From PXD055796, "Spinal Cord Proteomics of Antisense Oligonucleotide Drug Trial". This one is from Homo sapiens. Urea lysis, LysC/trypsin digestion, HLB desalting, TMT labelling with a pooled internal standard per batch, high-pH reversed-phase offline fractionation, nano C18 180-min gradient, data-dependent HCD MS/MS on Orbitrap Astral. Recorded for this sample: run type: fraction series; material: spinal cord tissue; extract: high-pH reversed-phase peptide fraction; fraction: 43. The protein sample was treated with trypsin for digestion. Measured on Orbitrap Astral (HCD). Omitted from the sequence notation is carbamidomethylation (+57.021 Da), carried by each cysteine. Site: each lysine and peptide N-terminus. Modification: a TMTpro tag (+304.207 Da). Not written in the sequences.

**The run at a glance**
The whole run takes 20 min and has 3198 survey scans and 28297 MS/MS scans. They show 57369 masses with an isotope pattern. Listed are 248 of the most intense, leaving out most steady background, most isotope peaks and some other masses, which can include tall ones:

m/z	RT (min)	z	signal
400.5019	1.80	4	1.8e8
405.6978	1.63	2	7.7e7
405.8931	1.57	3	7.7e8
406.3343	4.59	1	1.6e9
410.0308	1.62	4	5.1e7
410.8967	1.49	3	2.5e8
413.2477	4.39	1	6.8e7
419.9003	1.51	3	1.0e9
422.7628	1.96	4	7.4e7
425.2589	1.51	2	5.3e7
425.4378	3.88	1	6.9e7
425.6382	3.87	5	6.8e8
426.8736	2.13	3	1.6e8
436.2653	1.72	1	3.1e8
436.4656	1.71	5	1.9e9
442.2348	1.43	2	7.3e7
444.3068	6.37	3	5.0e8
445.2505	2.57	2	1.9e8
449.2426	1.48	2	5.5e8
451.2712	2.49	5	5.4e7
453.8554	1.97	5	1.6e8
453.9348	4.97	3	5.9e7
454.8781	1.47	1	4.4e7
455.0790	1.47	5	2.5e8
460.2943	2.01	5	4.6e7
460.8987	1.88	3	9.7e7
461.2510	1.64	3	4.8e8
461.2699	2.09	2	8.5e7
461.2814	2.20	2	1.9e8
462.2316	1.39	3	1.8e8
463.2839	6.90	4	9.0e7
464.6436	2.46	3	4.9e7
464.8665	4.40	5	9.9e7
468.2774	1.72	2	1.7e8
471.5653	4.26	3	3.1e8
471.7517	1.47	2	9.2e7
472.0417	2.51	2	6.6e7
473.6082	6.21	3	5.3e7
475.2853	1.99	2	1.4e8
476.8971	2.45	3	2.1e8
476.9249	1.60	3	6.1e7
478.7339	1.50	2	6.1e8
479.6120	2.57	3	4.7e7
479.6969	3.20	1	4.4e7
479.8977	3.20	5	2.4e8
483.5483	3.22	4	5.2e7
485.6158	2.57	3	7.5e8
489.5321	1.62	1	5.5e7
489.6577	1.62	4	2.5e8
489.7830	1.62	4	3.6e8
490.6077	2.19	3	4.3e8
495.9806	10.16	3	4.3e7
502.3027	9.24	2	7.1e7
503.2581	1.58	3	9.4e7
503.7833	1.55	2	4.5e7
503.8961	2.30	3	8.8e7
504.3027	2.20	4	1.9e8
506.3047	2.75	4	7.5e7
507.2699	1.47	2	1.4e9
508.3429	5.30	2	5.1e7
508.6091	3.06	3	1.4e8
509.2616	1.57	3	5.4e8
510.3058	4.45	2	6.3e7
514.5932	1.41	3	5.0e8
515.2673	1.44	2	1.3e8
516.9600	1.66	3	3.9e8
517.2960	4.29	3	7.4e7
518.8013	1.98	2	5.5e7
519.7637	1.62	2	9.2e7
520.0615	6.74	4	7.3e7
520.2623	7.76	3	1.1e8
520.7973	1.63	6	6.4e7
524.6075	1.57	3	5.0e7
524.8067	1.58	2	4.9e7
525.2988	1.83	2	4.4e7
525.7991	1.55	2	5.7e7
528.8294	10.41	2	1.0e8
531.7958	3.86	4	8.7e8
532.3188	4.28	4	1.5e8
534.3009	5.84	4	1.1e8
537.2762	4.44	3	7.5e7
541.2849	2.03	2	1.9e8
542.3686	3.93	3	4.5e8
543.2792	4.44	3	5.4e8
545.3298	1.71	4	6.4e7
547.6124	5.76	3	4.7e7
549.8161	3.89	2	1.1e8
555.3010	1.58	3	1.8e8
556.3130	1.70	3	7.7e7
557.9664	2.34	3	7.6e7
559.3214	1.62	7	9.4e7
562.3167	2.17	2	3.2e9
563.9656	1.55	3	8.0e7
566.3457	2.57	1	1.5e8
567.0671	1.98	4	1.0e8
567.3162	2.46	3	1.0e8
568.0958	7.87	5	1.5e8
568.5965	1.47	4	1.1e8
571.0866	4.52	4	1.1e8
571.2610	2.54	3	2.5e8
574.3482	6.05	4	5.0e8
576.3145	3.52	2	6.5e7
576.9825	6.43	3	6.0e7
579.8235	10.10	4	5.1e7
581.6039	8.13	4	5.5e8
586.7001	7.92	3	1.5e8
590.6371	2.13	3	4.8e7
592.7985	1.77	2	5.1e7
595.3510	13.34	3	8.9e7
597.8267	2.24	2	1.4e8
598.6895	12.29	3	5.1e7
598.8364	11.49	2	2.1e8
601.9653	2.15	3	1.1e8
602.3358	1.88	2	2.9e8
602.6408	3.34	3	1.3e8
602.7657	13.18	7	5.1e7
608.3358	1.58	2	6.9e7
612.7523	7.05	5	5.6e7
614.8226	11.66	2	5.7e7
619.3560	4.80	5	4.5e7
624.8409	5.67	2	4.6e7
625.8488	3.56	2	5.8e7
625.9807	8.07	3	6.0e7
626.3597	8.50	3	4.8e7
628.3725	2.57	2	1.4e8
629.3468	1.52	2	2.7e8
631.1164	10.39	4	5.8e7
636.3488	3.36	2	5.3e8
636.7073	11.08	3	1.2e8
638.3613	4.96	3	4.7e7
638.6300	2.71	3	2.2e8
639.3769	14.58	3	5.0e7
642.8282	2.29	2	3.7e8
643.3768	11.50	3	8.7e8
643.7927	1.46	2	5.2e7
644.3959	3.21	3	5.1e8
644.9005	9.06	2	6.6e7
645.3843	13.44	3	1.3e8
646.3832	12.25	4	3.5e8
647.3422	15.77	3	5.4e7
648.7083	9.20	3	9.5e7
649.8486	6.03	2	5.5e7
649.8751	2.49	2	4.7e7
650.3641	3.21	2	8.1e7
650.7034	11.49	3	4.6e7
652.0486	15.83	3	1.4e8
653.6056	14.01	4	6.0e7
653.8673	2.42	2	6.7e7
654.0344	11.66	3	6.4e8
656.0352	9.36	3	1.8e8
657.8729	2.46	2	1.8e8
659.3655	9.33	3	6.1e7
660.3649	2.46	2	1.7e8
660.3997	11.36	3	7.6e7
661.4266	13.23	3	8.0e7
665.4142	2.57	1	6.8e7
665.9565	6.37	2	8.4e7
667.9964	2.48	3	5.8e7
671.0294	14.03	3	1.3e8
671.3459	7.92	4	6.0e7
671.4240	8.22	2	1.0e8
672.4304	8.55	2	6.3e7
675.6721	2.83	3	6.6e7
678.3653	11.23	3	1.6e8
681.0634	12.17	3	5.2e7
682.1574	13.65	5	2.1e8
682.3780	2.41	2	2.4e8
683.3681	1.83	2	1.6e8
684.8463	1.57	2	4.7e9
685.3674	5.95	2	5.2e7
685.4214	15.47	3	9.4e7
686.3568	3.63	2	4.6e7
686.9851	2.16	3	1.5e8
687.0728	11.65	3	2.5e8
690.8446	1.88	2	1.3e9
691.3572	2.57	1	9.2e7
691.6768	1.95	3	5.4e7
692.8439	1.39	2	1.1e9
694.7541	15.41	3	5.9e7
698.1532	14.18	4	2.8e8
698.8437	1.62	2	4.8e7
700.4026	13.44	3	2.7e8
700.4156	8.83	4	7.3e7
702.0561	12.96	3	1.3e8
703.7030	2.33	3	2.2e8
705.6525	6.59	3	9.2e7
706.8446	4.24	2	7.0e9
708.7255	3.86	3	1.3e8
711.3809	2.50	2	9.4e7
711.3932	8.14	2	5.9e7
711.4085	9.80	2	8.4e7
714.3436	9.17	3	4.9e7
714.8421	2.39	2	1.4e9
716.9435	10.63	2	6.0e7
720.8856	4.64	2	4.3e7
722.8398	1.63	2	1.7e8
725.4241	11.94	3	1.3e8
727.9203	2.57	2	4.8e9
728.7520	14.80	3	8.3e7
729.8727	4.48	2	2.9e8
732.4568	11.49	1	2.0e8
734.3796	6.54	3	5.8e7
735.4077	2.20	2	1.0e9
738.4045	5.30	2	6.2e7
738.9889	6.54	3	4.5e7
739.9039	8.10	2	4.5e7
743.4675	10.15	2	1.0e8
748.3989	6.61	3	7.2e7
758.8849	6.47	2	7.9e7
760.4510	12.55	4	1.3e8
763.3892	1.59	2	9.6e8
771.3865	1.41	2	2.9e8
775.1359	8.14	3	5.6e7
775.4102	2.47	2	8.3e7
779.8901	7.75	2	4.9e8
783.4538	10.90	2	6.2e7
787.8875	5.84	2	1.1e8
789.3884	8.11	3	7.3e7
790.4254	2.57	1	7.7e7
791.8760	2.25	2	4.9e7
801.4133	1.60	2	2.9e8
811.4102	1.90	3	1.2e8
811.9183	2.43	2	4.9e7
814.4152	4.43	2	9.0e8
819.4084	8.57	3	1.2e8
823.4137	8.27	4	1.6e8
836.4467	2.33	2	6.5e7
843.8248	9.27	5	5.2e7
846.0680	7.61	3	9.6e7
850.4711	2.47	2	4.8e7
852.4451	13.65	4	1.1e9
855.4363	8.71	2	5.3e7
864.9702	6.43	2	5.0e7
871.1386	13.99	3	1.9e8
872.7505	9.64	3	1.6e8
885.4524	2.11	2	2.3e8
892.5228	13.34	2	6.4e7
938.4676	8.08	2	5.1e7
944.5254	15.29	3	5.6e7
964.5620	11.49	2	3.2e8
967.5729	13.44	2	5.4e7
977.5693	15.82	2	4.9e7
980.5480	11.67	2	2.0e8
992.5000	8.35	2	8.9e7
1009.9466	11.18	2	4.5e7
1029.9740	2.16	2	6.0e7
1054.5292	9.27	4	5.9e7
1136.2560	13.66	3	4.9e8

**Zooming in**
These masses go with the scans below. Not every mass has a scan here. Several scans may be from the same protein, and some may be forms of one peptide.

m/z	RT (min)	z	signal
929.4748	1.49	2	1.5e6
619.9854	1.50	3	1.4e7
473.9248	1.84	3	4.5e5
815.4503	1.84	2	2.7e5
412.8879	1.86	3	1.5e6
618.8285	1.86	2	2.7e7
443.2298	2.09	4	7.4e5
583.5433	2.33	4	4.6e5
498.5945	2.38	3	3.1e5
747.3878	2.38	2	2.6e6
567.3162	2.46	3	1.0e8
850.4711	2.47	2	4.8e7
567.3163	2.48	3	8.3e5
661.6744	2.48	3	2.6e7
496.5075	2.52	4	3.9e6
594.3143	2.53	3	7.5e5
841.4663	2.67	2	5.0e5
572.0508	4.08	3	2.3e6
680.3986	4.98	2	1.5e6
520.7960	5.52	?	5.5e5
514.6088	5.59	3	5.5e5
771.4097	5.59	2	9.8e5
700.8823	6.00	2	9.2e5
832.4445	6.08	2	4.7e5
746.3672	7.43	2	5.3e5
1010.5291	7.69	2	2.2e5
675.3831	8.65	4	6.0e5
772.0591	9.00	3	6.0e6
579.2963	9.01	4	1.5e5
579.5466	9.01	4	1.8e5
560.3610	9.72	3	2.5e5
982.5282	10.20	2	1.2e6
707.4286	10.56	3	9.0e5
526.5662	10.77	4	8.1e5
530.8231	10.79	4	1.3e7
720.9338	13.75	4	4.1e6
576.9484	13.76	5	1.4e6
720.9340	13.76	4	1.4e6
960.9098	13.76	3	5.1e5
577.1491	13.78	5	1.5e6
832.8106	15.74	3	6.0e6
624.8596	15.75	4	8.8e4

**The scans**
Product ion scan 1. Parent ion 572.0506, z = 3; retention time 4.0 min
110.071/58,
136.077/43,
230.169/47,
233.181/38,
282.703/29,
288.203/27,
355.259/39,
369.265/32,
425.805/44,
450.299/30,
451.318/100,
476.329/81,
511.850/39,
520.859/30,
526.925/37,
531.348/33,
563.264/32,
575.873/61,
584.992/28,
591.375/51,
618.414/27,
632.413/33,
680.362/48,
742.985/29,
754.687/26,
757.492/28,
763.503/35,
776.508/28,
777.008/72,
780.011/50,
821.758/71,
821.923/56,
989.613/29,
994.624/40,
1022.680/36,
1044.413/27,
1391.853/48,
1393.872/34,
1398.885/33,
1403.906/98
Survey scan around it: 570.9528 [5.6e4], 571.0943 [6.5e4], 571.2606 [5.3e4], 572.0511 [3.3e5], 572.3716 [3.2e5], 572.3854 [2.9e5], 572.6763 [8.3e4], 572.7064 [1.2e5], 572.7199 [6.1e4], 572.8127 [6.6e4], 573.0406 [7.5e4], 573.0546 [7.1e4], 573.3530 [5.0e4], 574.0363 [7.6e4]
Sequence: KITAQIK, highly likely; KLTAQLK, less likely
Protein: Prolyl endopeptidase-like (PREPL, Q4J6C6) (or a close relative)
Identified fragments (best match):
- y_1, 451.318
- b_3++, 476.329
- b_5++, 575.873
- b_2++, 425.805
- b_4++, 511.850
- b_4, 1022.680
- y_4, 763.503
- b_6++, 632.413
- b_1++, 369.265
- y_2++, 282.703

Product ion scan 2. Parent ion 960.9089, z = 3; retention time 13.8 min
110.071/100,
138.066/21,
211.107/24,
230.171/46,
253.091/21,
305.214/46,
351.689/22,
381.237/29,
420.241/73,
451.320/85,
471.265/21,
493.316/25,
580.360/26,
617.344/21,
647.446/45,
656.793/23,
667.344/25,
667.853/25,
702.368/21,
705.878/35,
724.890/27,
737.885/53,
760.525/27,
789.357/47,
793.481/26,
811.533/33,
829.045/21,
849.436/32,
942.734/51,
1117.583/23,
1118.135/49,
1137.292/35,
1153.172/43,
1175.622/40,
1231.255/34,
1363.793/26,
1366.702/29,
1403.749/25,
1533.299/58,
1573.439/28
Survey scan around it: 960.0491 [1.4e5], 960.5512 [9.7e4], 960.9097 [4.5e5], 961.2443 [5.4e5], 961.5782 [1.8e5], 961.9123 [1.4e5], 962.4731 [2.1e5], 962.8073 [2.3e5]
Sequence: DPNAFLFDHLLTLKPVK, almost certain
Protein: Eukaryotic translation initiation factor 3 subunit M (EIF3M, Q7L2H7)
Identified fragments:
- Imm-H, 110.071
- y_1, 451.320
- b_1, 420.241
- b_10++, 737.885
- whole tag, 305.214
- y_3, 647.446
- y_16++, 1231.255
- b_5, 849.436
- y_8++, 760.525
- b_4, 702.368
- y_9++, 829.045

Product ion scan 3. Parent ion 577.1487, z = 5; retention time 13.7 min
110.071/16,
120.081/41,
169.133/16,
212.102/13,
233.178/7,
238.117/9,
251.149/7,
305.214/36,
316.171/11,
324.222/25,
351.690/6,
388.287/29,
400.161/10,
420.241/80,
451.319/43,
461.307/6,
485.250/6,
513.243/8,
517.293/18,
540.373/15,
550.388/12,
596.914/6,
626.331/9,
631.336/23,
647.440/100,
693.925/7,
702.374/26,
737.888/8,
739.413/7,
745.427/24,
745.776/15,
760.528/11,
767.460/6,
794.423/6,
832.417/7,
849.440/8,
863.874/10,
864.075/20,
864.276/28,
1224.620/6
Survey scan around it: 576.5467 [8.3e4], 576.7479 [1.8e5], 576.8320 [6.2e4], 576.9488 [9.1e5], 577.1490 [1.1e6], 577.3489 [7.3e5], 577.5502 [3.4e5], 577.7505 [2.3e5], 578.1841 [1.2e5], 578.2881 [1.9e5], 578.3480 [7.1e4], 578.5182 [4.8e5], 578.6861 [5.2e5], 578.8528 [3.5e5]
Sequence: DPNAFLFDHLLTLKPVK with an M+1 precursor, almost certain
Protein: Eukaryotic translation initiation factor 3 subunit M (EIF3M, Q7L2H7)
Identified fragments:
- y_3, 647.440
- b_1, 420.241
- y_1, 451.319
- Imm-F, 120.081
- whole tag, 305.214
- b_4, 702.374
- y_3++, 324.222
- b_14+++, 745.427
- b_3, 631.336
- b_2, 517.293
- Imm-H, 110.071
- y_4++, 540.373
- int(PN), 212.102
- y_2, 550.388
- y_8++, 760.528
- int(FDH), 400.161
- int(LFDH), 513.243
- b_10++, 737.888
- b_5, 849.440
- int(HL), 251.149
- b_5-NH3, 832.417
- b_11++, 794.423
- y_5++, 596.914
- b_8, 1224.620

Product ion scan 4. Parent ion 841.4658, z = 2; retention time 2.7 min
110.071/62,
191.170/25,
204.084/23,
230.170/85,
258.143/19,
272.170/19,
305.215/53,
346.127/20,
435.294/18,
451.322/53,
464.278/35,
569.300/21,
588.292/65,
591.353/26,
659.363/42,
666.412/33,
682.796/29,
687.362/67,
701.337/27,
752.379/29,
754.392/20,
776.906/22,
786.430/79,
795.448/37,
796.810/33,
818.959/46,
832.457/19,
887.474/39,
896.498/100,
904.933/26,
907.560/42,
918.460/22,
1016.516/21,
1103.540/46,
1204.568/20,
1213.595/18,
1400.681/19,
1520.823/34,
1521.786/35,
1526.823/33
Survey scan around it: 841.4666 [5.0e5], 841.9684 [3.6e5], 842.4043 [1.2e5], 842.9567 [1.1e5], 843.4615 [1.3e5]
Sequence: N[Ammonia-loss]GEVVTESQK, more likely than not
Protein: Peripherin (PRPH, P41219), if the peptide is right
Identified fragments:
- y_5, 896.498
- b_5, 786.430
- b_4, 687.362
- b_3, 588.292
- y_1, 451.322
- whole tag, 305.215
- b_8, 1103.540
- a_4, 659.363
- b_6, 887.474
- y_4, 795.448
- y_3, 666.412
- b_7, 1016.516
- p-H2O++, 832.457
- b_9-H2O, 1213.595

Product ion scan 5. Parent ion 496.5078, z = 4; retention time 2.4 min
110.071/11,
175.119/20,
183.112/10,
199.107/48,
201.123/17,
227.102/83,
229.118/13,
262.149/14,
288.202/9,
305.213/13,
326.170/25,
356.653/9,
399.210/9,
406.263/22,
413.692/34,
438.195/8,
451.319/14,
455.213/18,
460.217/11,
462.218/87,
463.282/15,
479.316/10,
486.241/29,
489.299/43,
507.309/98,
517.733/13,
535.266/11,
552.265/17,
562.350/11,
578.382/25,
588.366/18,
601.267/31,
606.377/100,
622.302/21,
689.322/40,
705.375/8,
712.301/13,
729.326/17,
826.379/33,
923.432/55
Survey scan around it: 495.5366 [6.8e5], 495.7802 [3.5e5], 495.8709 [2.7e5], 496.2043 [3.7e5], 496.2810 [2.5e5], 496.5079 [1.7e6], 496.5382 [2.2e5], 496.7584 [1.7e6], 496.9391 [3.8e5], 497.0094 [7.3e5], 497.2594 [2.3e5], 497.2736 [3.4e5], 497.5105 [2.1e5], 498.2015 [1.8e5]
Sequence: TTVPEVEPPQDSHSR, almost certain
Protein: Peripherin (PRPH, P41219)
Identified fragments:
- b_3, 606.377
- b_2, 507.309
- y_8++, 462.218
- int(PE), 227.102
- y_8, 923.432
- int(PE-CO), 199.107
- b_2-H2O, 489.299
- y_12++, 689.322
- y_7++, 413.692
- y_7, 826.379
- y_5, 601.267
- y_4, 486.241
- a_3, 578.382
- int(VPE), 326.170
- b_1, 406.263
- y_1, 175.119
- int(PEVE), 455.213
- b_3-H2O, 588.366
- int(TV), 201.123
- int(PEVEP), 552.265
- y_6, 729.326
- y_2, 262.149
- y_6-NH3, 712.301
- y_9-H2O++, 517.733
- whole tag, 305.213
- int(EV), 229.118
- Imm-H, 110.071
- a_2, 479.316
- int(TV-H2O), 183.112
- y_3, 399.210
- y_6-NH3++, 356.653
- int(PPQD), 438.195

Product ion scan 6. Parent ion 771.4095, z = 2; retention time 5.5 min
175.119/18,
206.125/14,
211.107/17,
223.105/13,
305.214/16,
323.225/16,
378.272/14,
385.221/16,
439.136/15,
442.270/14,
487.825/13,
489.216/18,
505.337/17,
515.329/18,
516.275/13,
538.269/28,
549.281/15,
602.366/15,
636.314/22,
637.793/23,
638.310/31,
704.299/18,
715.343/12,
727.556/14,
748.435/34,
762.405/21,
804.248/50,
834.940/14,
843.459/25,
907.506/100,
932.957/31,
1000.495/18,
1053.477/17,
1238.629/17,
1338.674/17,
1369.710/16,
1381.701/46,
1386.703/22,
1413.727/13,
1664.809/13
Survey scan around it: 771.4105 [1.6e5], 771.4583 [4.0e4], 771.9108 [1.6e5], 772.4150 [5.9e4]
Sequence: SEDYVELVQR, highly likely
Protein: Multifunctional procollagen lysine hydroxylase and glycosyltransferase LH3 (PLOD3, O60568)
Identified fragments:
- b_3, 636.314
- p-H2O++, 762.405
- y_4, 515.329
- y_1, 175.119
- whole tag, 305.214
- y_3-NH3, 385.221

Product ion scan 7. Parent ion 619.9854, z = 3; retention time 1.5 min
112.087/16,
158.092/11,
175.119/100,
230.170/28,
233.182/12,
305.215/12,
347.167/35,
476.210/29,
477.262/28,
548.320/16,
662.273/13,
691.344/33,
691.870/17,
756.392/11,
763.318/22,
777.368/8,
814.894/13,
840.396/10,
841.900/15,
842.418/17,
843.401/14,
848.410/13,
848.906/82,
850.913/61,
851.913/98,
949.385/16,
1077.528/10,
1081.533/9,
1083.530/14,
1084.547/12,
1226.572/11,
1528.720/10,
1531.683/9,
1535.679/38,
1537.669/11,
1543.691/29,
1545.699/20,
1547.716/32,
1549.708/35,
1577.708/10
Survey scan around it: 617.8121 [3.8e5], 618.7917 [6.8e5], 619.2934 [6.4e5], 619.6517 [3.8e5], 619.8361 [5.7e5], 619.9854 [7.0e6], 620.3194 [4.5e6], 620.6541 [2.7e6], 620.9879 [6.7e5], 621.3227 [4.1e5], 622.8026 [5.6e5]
Sequence: GDKGETGEQ[Deamidated]GDR, almost certain
Protein: Collagen alpha-1(I) chain (COL1A1, P02452)
Identified fragments:
- y_1, 175.119
- y_3, 347.167
- y_10++, 691.344
- y_4, 476.210
- b_2, 477.262
- y_7, 763.318
- b_11++, 842.418
- b_8++, 691.870
- b_5++, 548.320
- Imm-R-NH3, 112.087
- y_9, 949.385
- y_6, 662.273
- whole tag, 305.215
- y_1-NH3, 158.092
- b_9++, 756.392

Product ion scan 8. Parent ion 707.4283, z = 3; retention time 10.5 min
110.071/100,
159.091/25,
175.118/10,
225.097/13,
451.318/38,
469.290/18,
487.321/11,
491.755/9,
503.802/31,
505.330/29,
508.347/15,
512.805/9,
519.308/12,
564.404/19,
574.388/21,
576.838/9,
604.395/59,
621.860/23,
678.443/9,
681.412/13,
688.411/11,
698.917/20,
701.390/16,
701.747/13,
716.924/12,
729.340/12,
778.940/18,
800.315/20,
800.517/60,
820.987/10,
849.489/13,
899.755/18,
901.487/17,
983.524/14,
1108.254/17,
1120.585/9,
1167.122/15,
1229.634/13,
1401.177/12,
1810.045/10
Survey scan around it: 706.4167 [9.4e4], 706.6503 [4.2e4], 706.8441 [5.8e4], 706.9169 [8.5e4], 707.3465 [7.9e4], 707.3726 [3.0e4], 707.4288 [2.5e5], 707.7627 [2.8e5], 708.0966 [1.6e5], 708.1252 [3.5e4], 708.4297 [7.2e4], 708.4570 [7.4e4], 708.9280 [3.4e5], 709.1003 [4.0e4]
Sequence: ISVPVHSFASLNIK, almost certain
Protein: Peripherin (PRPH, P41219)
Identified fragments:
- Imm-H, 110.071
- b_5, 800.517
- b_3, 604.395
- y_1, 451.318
- b_7-H2O++, 503.802
- b_2, 505.330
- b_9++, 621.860
- y_2, 564.404
- b_12++, 778.940
- b_6++, 469.290
- int(HS), 225.097
- p-NH3+++, 701.747
- b_2-H2O, 487.321
- b_7++, 512.805
- y_3, 678.443

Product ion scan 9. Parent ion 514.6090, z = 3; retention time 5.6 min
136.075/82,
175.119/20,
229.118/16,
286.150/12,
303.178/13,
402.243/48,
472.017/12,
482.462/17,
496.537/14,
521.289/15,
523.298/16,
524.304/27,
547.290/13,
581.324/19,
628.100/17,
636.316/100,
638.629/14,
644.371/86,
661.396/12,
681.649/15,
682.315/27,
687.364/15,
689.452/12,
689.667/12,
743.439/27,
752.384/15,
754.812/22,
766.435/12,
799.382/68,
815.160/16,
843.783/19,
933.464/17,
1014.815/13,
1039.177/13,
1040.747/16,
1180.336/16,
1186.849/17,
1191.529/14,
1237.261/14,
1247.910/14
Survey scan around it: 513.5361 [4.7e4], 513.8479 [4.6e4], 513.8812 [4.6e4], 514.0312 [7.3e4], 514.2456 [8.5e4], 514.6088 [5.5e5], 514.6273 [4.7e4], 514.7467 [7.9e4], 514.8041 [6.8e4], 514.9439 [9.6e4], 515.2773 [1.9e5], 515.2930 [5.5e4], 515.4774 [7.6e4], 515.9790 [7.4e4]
Sequence: SEDYVELVQR, almost certain
Protein: Multifunctional procollagen lysine hydroxylase and glycosyltransferase LH3 (PLOD3, O60568)
Identified fragments:
- b_3, 636.316
- y_5, 644.371
- Imm-Y, 136.075
- b_4, 799.382
- y_3, 402.243
- y_6, 743.439
- y_1, 175.119
- int(VE), 229.118
- b_2, 521.289
- y_2, 303.178
- y_2-NH3, 286.150

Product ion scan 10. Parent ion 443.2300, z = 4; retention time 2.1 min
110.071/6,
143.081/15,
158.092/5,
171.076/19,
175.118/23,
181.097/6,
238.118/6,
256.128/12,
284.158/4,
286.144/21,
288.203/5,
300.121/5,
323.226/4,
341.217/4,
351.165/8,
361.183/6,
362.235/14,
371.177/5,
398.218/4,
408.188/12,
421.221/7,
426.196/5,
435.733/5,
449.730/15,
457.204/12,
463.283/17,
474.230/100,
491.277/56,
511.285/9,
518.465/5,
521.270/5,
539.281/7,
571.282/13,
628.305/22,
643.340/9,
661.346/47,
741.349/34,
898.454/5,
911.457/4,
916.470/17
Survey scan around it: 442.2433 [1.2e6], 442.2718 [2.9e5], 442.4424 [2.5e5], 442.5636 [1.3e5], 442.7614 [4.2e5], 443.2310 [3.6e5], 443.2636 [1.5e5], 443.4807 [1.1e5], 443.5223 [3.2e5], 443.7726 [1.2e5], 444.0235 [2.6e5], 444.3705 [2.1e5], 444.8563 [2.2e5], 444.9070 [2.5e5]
Sequence: GEP[Oxidation]GPTGLP[Oxidation]GPP[Oxidation]GER, more likely than not
Protein: Collagen alpha-1(I) chain (COL1A1, P02452), if the peptide is right
Identified fragments:
- y_4, 474.230
- b_2, 491.277
- b_4, 661.346
- y_7, 741.349
- y_1, 175.118
- y_6, 628.305
- y_5++, 286.144
- int(P[Oxidation]G), 171.076
- b_7, 916.470
- a_2, 463.283
- int(P[Oxidation]G-CO), 143.081
- b_1, 362.235
- y_5, 571.282
- y_4-NH3, 457.204
- int(GPT), 256.128
- b_4-H2O, 643.340
- int(P[Oxidation]GPTGL), 539.281
- y_3++, 181.097
- int(GPT-H2O), 238.118
- y_3, 361.183
- y_7++, 371.177
- int(P[Oxidation]GPTG), 426.196
- y_1-NH3, 158.092
- b_7-H2O, 898.454
- int(EP[Oxidation]G), 300.121
- int(GLP[Oxidation]), 284.158
- y_9, 911.457

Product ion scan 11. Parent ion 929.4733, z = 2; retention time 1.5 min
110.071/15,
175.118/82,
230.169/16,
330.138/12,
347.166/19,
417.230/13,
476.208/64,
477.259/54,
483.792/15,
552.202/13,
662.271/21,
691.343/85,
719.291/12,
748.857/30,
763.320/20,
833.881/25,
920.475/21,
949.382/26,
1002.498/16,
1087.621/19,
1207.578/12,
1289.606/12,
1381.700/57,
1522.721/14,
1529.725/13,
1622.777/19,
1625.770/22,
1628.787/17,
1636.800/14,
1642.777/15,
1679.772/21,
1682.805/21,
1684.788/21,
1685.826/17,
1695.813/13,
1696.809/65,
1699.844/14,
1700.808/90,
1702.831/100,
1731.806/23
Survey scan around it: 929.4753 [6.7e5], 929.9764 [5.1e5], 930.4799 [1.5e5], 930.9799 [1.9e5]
Same neutral mass as scan 7, in a different charge state and at about the same time. The peaks in common include that scan's b_2, y_1, y_3, y_4, y_6, y_7, y_9 and y_10++.
Sequence: GDKGETGEQ[Deamidated]GDR, almost certain
Protein: Collagen alpha-1(I) chain (COL1A1, P02452)
Identified fragments:
- y_10++, 691.343
- y_1, 175.118
- y_4, 476.208
- b_2, 477.259
- y_11++, 748.857
- y_9, 949.382
- y_6, 662.271
- p-H2O++, 920.475
- y_7, 763.320
- y_3, 347.166
- y_3-NH3, 330.138

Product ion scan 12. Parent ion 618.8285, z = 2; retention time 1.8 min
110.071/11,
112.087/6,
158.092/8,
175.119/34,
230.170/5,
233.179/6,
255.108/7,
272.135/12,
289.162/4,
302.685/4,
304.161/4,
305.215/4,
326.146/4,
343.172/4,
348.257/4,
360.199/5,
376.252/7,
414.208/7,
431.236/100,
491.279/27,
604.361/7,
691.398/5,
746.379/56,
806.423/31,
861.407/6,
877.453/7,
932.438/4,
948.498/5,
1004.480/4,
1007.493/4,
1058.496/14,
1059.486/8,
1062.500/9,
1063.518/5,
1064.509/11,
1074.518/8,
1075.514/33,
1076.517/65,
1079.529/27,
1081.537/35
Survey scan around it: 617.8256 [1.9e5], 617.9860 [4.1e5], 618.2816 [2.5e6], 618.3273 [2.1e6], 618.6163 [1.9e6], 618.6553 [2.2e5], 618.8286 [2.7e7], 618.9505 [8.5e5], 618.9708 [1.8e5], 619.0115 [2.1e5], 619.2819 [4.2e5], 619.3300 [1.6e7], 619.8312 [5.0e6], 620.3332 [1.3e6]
Sequence: ADLSDAANR, almost certain
Protein: Peripherin (PRPH, P41219)
Identified fragments:
- y_4, 431.236
- y_7, 746.379
- y_1, 175.119
- b_5, 806.423
- b_2, 491.279
- y_2-NH3, 272.135
- y_1-NH3, 158.092
- b_6, 877.453
- b_1, 376.252
- y_4-NH3, 414.208
- b_3, 604.361
- Imm-R-NH3, 112.087
- y_8, 861.407
- y_3, 360.199
- b_7, 948.498
- b_4, 691.398
- y_2, 289.162
- whole tag, 305.215
- a_1, 348.257
- y_3-NH3, 343.172

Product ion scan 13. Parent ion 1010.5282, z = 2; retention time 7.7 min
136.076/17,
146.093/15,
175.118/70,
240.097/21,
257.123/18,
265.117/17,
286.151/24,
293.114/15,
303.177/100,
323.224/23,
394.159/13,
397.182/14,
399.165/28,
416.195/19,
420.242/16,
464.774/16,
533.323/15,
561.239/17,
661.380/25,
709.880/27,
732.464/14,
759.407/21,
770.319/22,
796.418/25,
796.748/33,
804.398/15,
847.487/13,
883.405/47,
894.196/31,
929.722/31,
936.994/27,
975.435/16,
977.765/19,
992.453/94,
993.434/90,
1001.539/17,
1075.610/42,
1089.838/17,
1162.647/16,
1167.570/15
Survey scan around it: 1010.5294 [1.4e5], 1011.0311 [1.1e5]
Sequence: DLQVSVESQQVQQVE, more likely than not
Protein: Peripherin (PRPH, P41219), if the peptide is right
Identified fragments:
- b_7, 1075.610
- b_3, 661.380
- p-H2O++, 1001.539
- b_8, 1162.647
- b_1, 420.242
- b_2, 533.323
- b_5, 847.487

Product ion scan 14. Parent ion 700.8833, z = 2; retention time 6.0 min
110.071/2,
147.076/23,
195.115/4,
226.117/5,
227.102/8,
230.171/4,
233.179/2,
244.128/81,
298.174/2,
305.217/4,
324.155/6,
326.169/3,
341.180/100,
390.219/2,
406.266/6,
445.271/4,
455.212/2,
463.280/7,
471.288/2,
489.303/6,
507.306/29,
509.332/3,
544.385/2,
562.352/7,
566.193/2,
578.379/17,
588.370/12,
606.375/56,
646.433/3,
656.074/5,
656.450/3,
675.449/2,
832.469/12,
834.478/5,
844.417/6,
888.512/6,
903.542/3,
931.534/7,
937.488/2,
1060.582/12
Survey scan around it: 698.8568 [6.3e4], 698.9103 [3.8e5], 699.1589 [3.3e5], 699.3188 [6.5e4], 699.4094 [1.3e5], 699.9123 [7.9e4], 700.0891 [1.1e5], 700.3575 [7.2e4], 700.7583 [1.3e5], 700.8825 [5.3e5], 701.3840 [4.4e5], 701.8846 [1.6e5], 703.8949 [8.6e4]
Against scan 5, this peptide measures about 582.25 Da lighter. Shared peaks include that scan's b_2 and b_3. Shifted by that mass: scan 5's y_6 to 147.076 (y_1 here), y_7 to 244.128 (y_2 here), y_8 to 341.180 (y_3 here).
Sequence: TTVPEVEPPQ, almost certain
Protein: Peripherin (PRPH, P41219)
Identified fragments:
- y_3, 341.180
- y_2, 244.128
- b_3, 606.375
- b_2, 507.306
- y_1, 147.076
- a_3, 578.379
- b_7, 1060.582
- b_3-H2O, 588.370
- b_5, 832.469
- y_2-NH3, 227.102
- b_6, 931.534
- y_3-NH3, 324.155
- y_2-H2O, 226.117
- int(VPE), 326.169
- a_6, 903.542
- int(PEVE), 455.212
- int(TVP), 298.174

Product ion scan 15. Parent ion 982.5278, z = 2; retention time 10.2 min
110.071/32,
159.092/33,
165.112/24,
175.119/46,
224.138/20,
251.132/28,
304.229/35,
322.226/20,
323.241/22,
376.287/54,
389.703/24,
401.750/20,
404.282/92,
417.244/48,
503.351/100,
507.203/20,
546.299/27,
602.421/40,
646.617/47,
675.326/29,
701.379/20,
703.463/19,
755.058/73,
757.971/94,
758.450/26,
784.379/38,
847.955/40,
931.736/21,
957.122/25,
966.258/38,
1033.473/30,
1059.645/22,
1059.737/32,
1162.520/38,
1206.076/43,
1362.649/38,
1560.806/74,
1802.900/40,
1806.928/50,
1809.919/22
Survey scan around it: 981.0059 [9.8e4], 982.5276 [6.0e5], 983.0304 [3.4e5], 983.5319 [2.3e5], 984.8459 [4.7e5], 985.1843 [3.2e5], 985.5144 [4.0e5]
Sequence: VVVTVEQTEEELER, almost certain
Protein: Serine palmitoyltransferase 1 (SPTLC1, O15269)
Identified fragments:
- b_2, 503.351
- b_1, 404.282
- y_13, 1560.806
- a_1, 376.287
- y_3, 417.244
- y_1, 175.119
- b_3, 602.421
- y_9, 1162.520
- y_11, 1362.649
- y_8, 1033.473
- y_5, 675.326
- y_4, 546.299
- b_7, 1059.645
- b_4, 703.463

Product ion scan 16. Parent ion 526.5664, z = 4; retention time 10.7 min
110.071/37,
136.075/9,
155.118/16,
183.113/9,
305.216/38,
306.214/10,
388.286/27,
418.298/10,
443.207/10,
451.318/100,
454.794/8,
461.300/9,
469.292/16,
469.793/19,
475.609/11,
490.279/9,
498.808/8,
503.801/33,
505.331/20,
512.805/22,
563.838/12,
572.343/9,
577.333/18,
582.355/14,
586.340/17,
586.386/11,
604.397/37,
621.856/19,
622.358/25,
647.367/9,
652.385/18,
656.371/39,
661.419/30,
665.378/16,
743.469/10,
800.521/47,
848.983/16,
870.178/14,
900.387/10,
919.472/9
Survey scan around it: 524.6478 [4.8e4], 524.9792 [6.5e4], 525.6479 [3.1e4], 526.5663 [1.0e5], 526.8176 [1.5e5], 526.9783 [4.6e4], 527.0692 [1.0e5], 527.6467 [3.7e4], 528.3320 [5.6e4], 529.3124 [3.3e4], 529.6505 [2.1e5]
Relative to scan 8, the neutral mass is about 17.03 Da lighter. The peaks in common include that scan's b_2, b_3, b_5, b_6++, b_7++, b_9++ and y_1. Shifted by that mass: that scan's y_3 to 661.419.
Sequence: ISVPVHSFASLN[Ammonia-loss]IK, more likely than not
Protein: Peripherin (PRPH, P41219), if the peptide is right
Identified fragments:
- y_1, 451.318
- b_5, 800.521
- b_10-H2O++, 656.371
- whole tag, 305.216
- Imm-H, 110.071
- b_3, 604.397
- b_7-H2O++, 503.801
- y_3, 661.419
- b_9++ M+1, 622.358
- b_7++, 512.805
- b_2, 505.331
- b_9++, 621.856
- b_6++ M+1, 469.793
- b_8-H2O++, 577.333
- b_8++, 586.340
- b_6++, 469.292
- b_10++, 665.378
- b_3-H2O, 586.386
- b_1, 418.298

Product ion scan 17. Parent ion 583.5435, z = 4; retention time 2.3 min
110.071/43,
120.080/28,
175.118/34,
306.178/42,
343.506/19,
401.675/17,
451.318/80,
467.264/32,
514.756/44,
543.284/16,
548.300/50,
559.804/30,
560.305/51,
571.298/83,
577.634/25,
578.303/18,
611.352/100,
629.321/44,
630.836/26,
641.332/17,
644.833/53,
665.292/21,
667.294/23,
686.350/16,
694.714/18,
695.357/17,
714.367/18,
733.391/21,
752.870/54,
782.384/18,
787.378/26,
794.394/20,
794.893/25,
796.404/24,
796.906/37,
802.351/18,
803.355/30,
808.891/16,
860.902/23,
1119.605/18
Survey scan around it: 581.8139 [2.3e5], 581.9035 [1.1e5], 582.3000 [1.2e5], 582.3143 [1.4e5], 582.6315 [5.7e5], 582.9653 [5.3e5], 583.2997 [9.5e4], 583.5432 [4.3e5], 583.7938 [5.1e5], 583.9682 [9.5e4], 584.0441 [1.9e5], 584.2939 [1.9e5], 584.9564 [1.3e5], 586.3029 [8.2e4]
Sequence: EHGRN[Deamidated]ELFTDSECK, highly likely
Protein: Malonyl-CoA decarboxylase, mitochondrial (MLYCD, O95822)
Identified fragments:
- y_2, 611.352
- b_7++, 571.298
- y_1, 451.318
- b_10++, 752.870
- b_8++, 644.833
- b_6++, 514.756
- Imm-H, 110.071
- y_2++, 306.178
- Imm-F, 120.080
- b_11-H2O++, 787.378
- b_12++, 860.902
- b_6+++, 343.506
- b_9++, 695.357
- b_9-H2O++, 686.350

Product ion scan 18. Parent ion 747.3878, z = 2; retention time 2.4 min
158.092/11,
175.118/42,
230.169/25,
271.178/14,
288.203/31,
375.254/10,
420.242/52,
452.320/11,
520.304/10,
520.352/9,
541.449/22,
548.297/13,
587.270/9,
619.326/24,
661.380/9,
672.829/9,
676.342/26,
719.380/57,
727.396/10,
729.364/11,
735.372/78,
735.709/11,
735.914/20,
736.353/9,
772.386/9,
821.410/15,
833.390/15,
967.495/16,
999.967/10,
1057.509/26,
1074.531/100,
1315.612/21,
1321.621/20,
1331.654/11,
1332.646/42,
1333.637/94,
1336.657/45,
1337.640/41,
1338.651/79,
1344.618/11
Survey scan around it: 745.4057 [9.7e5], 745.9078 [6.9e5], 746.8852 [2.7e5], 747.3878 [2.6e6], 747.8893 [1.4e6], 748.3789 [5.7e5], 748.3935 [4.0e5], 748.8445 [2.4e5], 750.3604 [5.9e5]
Sequence: DQLCQQELR, almost certain
Protein: Peripherin (PRPH, P41219)
Identified fragments:
- y_8, 1074.531
- b_1, 420.242
- y_1, 175.118
- y_2, 288.203
- y_8-NH3, 1057.509
- y_6, 833.390
- b_4, 821.410
- y_2-NH3, 271.178
- b_2, 548.297
- y_1-NH3, 158.092
- a_2, 520.304
- b_3, 661.380

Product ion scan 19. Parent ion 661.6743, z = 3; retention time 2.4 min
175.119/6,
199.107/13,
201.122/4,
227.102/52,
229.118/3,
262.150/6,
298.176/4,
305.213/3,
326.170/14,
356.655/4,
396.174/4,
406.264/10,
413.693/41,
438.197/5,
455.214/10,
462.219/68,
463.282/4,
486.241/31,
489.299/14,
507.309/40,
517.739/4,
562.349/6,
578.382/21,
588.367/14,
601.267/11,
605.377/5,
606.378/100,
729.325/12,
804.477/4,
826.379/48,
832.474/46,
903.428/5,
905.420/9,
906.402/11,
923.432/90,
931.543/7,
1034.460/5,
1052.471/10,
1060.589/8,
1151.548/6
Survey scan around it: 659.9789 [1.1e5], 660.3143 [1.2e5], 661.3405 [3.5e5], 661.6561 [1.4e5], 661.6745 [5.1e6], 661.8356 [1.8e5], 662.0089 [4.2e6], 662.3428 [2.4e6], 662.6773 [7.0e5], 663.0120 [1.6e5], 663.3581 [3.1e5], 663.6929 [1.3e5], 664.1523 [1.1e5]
Same neutral mass as scan 5, at another charge and at about the same time. Recurring here: that scan's y_2, y_4, y_5, y_6, y_7, y_7++, y_8 and y_8++.
Sequence: TTVPEVEPPQDSHSR, almost certain
Protein: Peripherin (PRPH, P41219)
Identified fragments:
- b_3, 606.378
- y_8, 923.432
- y_8++, 462.219
- int(PE), 227.102
- y_7, 826.379
- b_5, 832.474
- y_7++, 413.693
- b_2, 507.309
- y_4, 486.241
- a_3, 578.382
- int(VPE), 326.170
- b_2-H2O, 489.299
- b_3-H2O, 588.367
- int(PE-CO), 199.107
- y_6, 729.325
- y_8-NH3, 906.402
- y_5, 601.267
- y_9, 1052.471
- b_1, 406.264
- int(PEVE), 455.214
- y_8-H2O, 905.420
- b_7, 1060.589
- b_6, 931.543
- y_2, 262.150
- y_1, 175.119
- y_10, 1151.548
- int(PPQD), 438.197
- y_9-H2O, 1034.460
- int(TVP), 298.176
- y_9-H2O++, 517.739
- int(TV), 201.122
- y_6-NH3++, 356.655
- a_5, 804.477
- int(EV), 229.118
- whole tag, 305.213

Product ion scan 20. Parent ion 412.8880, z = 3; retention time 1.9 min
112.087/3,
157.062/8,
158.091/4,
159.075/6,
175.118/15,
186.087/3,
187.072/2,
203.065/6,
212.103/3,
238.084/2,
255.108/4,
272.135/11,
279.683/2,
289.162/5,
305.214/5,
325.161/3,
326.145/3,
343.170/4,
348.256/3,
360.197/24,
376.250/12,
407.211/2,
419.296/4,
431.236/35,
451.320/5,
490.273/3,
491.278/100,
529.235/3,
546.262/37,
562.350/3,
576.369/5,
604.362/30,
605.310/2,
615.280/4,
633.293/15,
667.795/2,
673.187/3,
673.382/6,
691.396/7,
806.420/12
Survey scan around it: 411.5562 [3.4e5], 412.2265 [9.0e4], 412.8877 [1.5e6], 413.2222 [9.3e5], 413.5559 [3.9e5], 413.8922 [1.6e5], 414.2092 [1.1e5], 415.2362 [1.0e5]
Same neutral mass as scan 12, in a different charge state and at about the same time. The peaks in common include that scan's b_2, b_3, b_4, b_5, y_1, y_2, y_3 and y_4.
Sequence: ADLSDAANR, almost certain
Protein: Peripherin (PRPH, P41219)
Identified fragments:
- b_2, 491.278
- y_5, 546.262
- y_4, 431.236
- b_3, 604.362
- y_3, 360.197
- y_6, 633.293
- y_1, 175.118
- b_1, 376.250
- b_5, 806.420
- y_2-NH3, 272.135
- b_4, 691.396
- b_4-H2O, 673.382
- int(DA-CO), 159.075
- int(SD), 203.065
- y_2, 289.162
- a_3, 576.369
- whole tag, 305.214
- y_1-NH3, 158.091
- y_3-NH3, 343.170
- y_6-H2O, 615.280
- y_5-NH3, 529.235
- a_1, 348.256
- int(AN), 186.087
- Imm-R-NH3, 112.087
- int(DA), 187.072
- p-NH3+++, 407.211

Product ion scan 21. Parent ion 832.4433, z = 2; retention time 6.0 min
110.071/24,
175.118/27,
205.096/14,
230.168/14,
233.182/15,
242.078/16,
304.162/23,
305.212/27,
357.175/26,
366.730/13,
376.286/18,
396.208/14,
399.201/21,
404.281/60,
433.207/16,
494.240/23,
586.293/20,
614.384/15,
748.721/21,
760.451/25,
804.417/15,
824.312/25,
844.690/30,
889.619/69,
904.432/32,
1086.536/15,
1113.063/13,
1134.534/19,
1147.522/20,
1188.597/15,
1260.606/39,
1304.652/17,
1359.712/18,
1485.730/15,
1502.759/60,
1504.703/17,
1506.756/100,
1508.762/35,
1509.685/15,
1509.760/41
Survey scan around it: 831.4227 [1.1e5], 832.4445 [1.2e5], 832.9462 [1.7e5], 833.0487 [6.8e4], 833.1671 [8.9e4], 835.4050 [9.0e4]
Sequence: VINEITQEEER, almost certain
Protein: Anoctamin-6 (ANO6, Q4KMQ2)
Identified fragments:
- b_1, 404.281
- y_10, 1260.606
- y_7, 904.432
- y_1, 175.118
- whole tag, 305.212
- int(INE), 357.175
- b_4, 760.451
- y_2, 304.162
- y_9, 1147.522
- a_1, 376.286
- y_3, 433.207
- b_3-NH3, 614.384

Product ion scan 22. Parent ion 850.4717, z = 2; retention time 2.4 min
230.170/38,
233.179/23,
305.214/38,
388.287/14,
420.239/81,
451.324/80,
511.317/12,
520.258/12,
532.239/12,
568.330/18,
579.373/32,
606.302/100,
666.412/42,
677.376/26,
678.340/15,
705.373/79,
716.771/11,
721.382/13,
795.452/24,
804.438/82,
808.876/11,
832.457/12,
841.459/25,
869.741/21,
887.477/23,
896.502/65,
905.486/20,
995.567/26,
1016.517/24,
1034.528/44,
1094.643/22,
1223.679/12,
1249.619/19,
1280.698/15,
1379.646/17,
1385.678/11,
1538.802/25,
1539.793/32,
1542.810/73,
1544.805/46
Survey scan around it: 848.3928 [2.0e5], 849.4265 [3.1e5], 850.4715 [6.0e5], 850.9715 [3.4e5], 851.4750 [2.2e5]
Sequence: N[Deamidated]GEVVTESQK, almost certain
Protein: Peripherin (PRPH, P41219)
Identified fragments:
- b_3, 606.302
- b_5, 804.438
- b_1, 420.239
- y_1, 451.324
- b_4, 705.373
- y_5, 896.502
- b_7, 1034.528
- y_3, 666.412
- whole tag, 305.214
- y_2, 579.373
- a_4, 677.376
- y_6, 995.567
- p-H2O++, 841.459
- y_4, 795.452
- b_7-H2O, 1016.517
- b_6-H2O, 887.477
- y_7, 1094.643
- b_6, 905.486
- b_9, 1249.619
- y_9, 1280.698
- y_8, 1223.679

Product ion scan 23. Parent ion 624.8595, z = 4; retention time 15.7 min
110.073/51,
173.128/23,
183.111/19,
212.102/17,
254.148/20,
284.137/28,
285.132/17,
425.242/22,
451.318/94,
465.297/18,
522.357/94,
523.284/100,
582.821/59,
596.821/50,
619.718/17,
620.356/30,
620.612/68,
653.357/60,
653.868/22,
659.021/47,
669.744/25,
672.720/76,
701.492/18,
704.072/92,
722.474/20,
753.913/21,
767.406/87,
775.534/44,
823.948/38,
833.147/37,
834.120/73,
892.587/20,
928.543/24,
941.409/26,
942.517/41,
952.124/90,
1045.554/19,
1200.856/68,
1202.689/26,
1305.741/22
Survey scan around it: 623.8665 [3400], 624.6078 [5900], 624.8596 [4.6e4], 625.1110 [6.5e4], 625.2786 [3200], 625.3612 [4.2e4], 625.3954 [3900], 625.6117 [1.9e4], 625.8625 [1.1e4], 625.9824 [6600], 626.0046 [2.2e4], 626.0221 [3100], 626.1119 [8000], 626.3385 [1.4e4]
Sequence: VLDFEHFLPMLQTVAK, almost certain
Protein: Myosin light polypeptide 6 (MYL6, P60660)
Identified fragments:
- b_6++, 523.284
- y_2, 522.357
- y_1, 451.318
- b_10++, 767.406
- p-NH3++++, 620.612
- b_8++, 653.357
- Imm-H, 110.073
- b_7++, 596.821
- b_11++, 823.948
- p-H2O++++, 620.356
- b_8, 1305.741
- y_4, 722.474
- b_6, 1045.554
- int(HF), 285.132

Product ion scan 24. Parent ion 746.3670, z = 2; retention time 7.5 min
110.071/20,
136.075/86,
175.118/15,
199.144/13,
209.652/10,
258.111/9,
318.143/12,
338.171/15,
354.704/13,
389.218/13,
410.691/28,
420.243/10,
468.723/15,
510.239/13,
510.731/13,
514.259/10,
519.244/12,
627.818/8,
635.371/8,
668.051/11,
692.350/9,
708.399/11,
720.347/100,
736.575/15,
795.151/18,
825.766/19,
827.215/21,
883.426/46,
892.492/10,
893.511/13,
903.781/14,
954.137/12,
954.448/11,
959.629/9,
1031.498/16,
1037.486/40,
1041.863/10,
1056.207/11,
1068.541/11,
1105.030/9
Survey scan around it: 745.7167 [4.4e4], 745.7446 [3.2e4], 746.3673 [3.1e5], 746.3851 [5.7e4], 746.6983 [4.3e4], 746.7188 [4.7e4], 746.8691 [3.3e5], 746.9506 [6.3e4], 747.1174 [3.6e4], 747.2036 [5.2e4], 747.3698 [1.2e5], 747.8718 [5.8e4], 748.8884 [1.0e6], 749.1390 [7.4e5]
Sequence: DGENYATVVGY, almost certain
Protein: Neural cell adhesion molecule L1-like protein (CHL1, O00533)
Identified fragments:
- b_4, 720.347
- Imm-Y, 136.075
- b_5, 883.426
- b_7-H2O, 1037.486
- y_3, 338.171
- int(VV), 199.144
- b_6, 954.448
- b_1, 420.243
- a_4, 692.350

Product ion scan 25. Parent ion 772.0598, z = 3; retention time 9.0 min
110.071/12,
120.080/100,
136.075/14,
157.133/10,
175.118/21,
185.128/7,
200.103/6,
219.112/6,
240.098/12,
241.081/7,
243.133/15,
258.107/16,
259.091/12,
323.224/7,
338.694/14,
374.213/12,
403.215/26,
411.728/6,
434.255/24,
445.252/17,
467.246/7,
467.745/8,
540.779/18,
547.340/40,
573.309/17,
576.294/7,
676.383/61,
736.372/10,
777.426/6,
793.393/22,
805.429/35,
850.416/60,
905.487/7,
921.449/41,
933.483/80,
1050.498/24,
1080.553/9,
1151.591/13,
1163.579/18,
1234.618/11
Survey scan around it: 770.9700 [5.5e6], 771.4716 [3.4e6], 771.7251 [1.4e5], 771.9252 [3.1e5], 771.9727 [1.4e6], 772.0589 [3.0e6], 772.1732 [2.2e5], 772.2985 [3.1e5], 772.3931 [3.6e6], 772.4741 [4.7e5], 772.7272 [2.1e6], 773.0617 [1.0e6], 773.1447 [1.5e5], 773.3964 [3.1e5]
Sequence: ELEEQFALEAGGYQAGAAR, almost certain
Protein: Peripherin (PRPH, P41219)
Identified fragments:
- Imm-F, 120.080
- b_5, 933.483
- b_3, 676.383
- y_9, 850.416
- y_10, 921.449
- b_2, 547.340
- b_4, 805.429
- y_11, 1050.498
- b_1, 434.255
- y_8, 793.393
- y_1, 175.118
- y_12, 1163.579
- y_5, 445.252
- y_6, 573.309
- int(EQ), 258.107
- int(LE), 243.133
- Imm-Y, 136.075
- b_7, 1151.591
- int(EQ-H2O), 240.098
- int(EE), 259.091
- y_4, 374.213
- y_13, 1234.618
- int(AL-CO), 157.133
- y_7, 736.372
- b_6, 1080.553
- int(AL), 185.128
- int(EE-H2O), 241.081
- a_5, 905.487
- int(FA), 219.112
- int(QA), 200.103
- a_4, 777.426

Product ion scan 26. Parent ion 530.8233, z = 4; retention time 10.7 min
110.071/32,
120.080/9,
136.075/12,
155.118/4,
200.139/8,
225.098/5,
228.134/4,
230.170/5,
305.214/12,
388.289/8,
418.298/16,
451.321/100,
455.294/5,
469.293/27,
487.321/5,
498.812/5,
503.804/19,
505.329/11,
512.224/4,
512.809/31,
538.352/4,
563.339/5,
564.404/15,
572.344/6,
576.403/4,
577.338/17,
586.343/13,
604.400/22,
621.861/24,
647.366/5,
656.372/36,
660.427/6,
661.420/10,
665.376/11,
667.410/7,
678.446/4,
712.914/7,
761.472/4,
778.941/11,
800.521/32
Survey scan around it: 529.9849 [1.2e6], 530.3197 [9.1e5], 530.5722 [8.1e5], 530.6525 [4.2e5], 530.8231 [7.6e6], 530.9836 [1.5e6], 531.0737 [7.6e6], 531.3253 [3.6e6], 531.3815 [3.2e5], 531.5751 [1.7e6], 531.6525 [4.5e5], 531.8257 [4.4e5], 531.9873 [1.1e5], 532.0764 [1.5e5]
The same neutral mass as scan 8, in a different charge state and at about the same time. Shared peaks include that scan's b_5, b_6++, b_7++, b_9++, b_12++, y_1, y_2 and y_3.
Sequence: ISVPVHSFASLNIK, almost certain
Protein: Peripherin (PRPH, P41219)
Identified fragments:
- y_1, 451.321
- b_10-H2O++, 656.372
- Imm-H, 110.071
- b_5, 800.521
- b_7++, 512.809
- b_6++, 469.293
- b_9++, 621.861
- b_3, 604.400
- b_7-H2O++, 503.804
- b_8-H2O++, 577.338
- b_1, 418.298
- y_2, 564.404
- b_8++, 586.343
- whole tag, 305.214
- b_12++, 778.941
- b_2, 505.329
- b_10++, 665.376
- y_3-NH3, 661.420
- Imm-F, 120.080
- int(LN-CO), 200.139
- b_11-H2O++, 712.914
- int(HS), 225.098
- b_2-H2O, 487.321
- y_3, 678.446
- int(LN), 228.134
- a_3, 576.403

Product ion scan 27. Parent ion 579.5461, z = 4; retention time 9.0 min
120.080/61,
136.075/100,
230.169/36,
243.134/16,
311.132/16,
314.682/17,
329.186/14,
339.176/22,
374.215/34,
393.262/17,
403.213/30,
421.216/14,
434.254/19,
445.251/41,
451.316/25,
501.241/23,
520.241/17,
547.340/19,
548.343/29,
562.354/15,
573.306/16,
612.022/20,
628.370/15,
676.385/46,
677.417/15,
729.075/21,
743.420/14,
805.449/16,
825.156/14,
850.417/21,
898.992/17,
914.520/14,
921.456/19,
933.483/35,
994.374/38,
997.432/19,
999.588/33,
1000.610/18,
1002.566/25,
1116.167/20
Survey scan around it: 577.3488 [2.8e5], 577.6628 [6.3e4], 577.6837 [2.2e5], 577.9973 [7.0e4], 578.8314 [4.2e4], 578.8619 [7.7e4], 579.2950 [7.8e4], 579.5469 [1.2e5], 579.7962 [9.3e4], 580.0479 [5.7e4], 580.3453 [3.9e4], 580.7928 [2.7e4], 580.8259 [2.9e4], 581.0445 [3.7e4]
Sequence: ELEEQFALEAGGYQAGAAR with an M+1 precursor, almost certain
Protein: Peripherin (PRPH, P41219)
Identified fragments:
- Imm-Y, 136.075
- Imm-F, 120.080
- b_3, 676.385
- y_5, 445.251
- b_5, 933.483
- y_4, 374.215
- b_2 M+1, 548.343
- y_9, 850.417
- y_10, 921.456
- b_2, 547.340
- b_1, 434.254
- y_6, 573.306
- int(LE), 243.134

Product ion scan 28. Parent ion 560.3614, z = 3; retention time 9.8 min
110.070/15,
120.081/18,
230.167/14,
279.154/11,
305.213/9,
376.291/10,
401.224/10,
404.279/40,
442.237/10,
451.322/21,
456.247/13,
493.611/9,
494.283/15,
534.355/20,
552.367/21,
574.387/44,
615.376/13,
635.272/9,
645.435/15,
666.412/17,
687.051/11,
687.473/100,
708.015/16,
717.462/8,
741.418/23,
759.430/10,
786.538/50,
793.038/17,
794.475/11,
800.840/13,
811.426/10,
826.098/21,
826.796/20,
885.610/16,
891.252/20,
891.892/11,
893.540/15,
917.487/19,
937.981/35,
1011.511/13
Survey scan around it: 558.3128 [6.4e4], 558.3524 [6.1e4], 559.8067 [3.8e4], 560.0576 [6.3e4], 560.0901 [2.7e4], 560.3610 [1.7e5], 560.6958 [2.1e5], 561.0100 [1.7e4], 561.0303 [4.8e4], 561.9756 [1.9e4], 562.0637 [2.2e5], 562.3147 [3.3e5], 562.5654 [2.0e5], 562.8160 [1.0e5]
Sequence: VLGIVVQNTK, almost certain
Protein: Adhesion G-protein coupled receptor G1 (ADGRG1, Q9Y653)
Identified fragments:
- b_4, 687.473
- b_5, 786.538
- b_3, 574.387
- b_1, 404.279
- y_1, 451.322
- y_2, 552.367
- y_2-H2O, 534.355
- y_3, 666.412
- b_6, 885.610
- y_5, 893.540
- y_4, 794.475
- a_1, 376.291
- whole tag, 305.213

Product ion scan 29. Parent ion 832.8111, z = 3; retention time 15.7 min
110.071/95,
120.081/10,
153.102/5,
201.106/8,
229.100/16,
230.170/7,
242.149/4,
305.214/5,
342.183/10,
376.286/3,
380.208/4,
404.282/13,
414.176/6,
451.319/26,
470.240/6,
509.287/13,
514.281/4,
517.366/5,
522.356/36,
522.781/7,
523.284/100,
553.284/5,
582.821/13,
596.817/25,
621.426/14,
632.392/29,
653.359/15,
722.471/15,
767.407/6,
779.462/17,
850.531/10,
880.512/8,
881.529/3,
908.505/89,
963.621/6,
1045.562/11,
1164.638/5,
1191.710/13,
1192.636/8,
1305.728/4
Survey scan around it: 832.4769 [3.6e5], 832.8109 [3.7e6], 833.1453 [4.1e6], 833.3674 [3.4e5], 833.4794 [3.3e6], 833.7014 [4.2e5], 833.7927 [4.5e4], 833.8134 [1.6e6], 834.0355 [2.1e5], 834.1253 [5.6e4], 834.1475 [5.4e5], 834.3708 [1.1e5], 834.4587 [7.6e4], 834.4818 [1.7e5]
Same neutral mass as scan 23, in a different charge state and at about the same time. Shared peaks include scan 23's b_6, b_6++, b_7++, b_8++, b_10++, y_1, y_2 and y_4.
Sequence: VLDFEHFLPMLQTVAK, almost certain
Protein: Myosin light polypeptide 6 (MYL6, P60660)
Identified fragments:
- b_6++, 523.284
- Imm-H, 110.071
- b_5, 908.505
- y_2, 522.356
- b_3, 632.392
- y_1, 451.319
- b_7++, 596.817
- b_4, 779.462
- int(PM), 229.100
- b_8++, 653.359
- y_4, 722.471
- y_3, 621.426
- b_1, 404.282
- y_8, 1191.710
- b_6, 1045.562
- int(LPM), 342.183
- Imm-F, 120.081
- y_5, 850.531
- int(PM-CO), 201.106
- b_7, 1192.636
- a_5, 880.512
- int(FEH), 414.176
- b_10++, 767.407
- int(PMLQ), 470.240
- y_6, 963.621
- whole tag, 305.214
- a_7, 1164.638
- b_2, 517.366
- b_6-H2O++, 514.281
- int(LQ), 242.149
- a_1, 376.286

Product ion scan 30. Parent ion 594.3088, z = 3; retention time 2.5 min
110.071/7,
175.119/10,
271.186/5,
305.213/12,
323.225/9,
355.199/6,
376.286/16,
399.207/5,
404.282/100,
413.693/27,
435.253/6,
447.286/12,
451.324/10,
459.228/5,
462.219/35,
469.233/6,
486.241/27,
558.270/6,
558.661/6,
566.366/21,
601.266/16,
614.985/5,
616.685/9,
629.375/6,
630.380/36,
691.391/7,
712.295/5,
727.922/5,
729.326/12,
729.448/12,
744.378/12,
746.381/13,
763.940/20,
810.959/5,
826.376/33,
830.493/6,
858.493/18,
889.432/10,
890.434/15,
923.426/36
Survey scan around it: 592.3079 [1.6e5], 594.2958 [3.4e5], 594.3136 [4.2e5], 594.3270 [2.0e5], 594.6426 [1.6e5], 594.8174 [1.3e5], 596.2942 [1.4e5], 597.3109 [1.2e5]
Against scan 19, this peptide measures about 202.10 Da lighter. Shared peaks include that scan's y_1, y_4, y_5, y_6, y_7, y_7++, y_8 and y_8++. Moved by the same mass: that scan's b_3 to 404.282 (b_1 here), b_5 to 630.380 (b_3 here), b_6 to 729.448 (b_4 here), b_7 to 858.493 (b_5 here).
Sequence: VPEVEPPQDSHSR, almost certain
Protein: Peripherin (PRPH, P41219)
Identified fragments:
- b_1, 404.282
- y_8, 923.426
- b_3, 630.380
- y_8++, 462.219
- y_7, 826.376
- y_4, 486.241
- y_7++, 413.693
- b_5, 858.493
- a_1, 376.286
- y_5, 601.266
- whole tag, 305.213
- b_4, 729.448
- y_6, 729.326
- y_1, 175.119
- Imm-H, 110.071
- a_5, 830.493
- y_3, 399.207
- y_6-NH3, 712.295

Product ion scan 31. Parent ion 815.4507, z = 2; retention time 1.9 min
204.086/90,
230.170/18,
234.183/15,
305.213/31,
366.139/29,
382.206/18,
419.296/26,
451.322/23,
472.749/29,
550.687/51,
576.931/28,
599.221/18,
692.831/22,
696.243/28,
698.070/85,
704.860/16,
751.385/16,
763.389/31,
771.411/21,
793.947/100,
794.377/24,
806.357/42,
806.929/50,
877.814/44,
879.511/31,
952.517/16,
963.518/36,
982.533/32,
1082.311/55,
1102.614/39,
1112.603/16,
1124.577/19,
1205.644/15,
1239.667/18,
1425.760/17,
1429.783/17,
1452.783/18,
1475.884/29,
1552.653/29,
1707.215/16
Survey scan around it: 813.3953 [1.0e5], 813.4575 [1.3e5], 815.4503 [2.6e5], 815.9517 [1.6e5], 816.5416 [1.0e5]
Sequence: no confident match

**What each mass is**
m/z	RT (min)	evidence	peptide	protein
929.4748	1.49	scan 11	GDKGETGEQ[Deamidated]GDR	COL1A1
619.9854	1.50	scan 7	GDKGETGEQ[Deamidated]GDR	COL1A1
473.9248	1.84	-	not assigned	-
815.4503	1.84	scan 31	not assigned	-
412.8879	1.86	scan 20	ADLSDAANR	PRPH
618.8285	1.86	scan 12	ADLSDAANR	PRPH
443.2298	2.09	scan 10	GEP[Oxidation]GPTGLP[Oxidation]GPP[Oxidation]GER (uncertain)	COL1A1, if the peptide is right
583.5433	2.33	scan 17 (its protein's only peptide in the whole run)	EHGRN[Deamidated]ELFTDSECK	MLYCD (rests on one peptide)
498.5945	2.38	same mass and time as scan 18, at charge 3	DQLCQQELR	PRPH
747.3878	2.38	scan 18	DQLCQQELR	PRPH
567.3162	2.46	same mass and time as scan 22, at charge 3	N[Deamidated]GEVVTESQK	PRPH
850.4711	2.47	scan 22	N[Deamidated]GEVVTESQK	PRPH
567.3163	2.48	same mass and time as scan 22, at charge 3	N[Deamidated]GEVVTESQK	PRPH
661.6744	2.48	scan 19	TTVPEVEPPQDSHSR	PRPH
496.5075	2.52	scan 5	TTVPEVEPPQDSHSR	PRPH
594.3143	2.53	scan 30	VPEVEPPQDSHSR	PRPH
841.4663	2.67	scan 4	N[Ammonia-loss]GEVVTESQK (uncertain)	PRPH, if the peptide is right
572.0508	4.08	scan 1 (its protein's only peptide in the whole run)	KITAQIK	PREPL (or a close relative) (rests on one peptide)
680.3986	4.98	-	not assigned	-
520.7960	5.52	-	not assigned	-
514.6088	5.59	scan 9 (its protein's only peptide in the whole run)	SEDYVELVQR	PLOD3 (rests on one peptide)
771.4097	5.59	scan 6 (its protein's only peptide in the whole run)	SEDYVELVQR	PLOD3 (rests on one peptide)
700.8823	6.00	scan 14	TTVPEVEPPQ	PRPH
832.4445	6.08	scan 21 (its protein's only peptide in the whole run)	VINEITQEEER	ANO6 (rests on one peptide)
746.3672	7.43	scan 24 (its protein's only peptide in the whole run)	DGENYATVVGY	CHL1 (rests on one peptide)
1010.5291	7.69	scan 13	DLQVSVESQQVQQVE (uncertain)	PRPH, if the peptide is right
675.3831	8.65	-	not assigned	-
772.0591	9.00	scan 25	ELEEQFALEAGGYQAGAAR	PRPH
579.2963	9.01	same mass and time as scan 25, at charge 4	ELEEQFALEAGGYQAGAAR	PRPH
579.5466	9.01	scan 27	ELEEQFALEAGGYQAGAAR with an M+1 precursor	PRPH
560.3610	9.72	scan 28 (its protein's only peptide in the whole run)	VLGIVVQNTK	ADGRG1 (rests on one peptide)
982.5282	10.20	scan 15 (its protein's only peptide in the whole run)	VVVTVEQTEEELER	SPTLC1 (rests on one peptide)
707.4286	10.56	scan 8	ISVPVHSFASLNIK	PRPH
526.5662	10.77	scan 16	ISVPVHSFASLN[Ammonia-loss]IK (uncertain)	PRPH, if the peptide is right
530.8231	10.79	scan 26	ISVPVHSFASLNIK	PRPH
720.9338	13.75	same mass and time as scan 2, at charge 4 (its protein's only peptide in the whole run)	DPNAFLFDHLLTLKPVK	EIF3M (rests on one peptide)
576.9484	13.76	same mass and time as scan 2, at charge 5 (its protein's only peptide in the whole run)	DPNAFLFDHLLTLKPVK	EIF3M (rests on one peptide)
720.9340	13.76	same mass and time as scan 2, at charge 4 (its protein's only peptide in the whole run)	DPNAFLFDHLLTLKPVK	EIF3M (rests on one peptide)
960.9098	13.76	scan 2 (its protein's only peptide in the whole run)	DPNAFLFDHLLTLKPVK	EIF3M (rests on one peptide)
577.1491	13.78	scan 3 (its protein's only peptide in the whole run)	DPNAFLFDHLLTLKPVK with an M+1 precursor	EIF3M (rests on one peptide)
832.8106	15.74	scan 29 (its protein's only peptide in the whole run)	VLDFEHFLPMLQTVAK	MYL6 (rests on one peptide)
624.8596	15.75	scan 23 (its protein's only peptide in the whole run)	VLDFEHFLPMLQTVAK	MYL6 (rests on one peptide)

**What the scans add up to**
- Scans 5, 8, 12, 14, 18, 19, 20, 22, 25, 26, 27 and 30: 8 peptides of Peripherin (PRPH, P41219). These scans cover residues 141-149, 292-300, 342-360, 407-435 and 447-456 of its 470 residues. Scans 4, 13 and 16 may belong here too.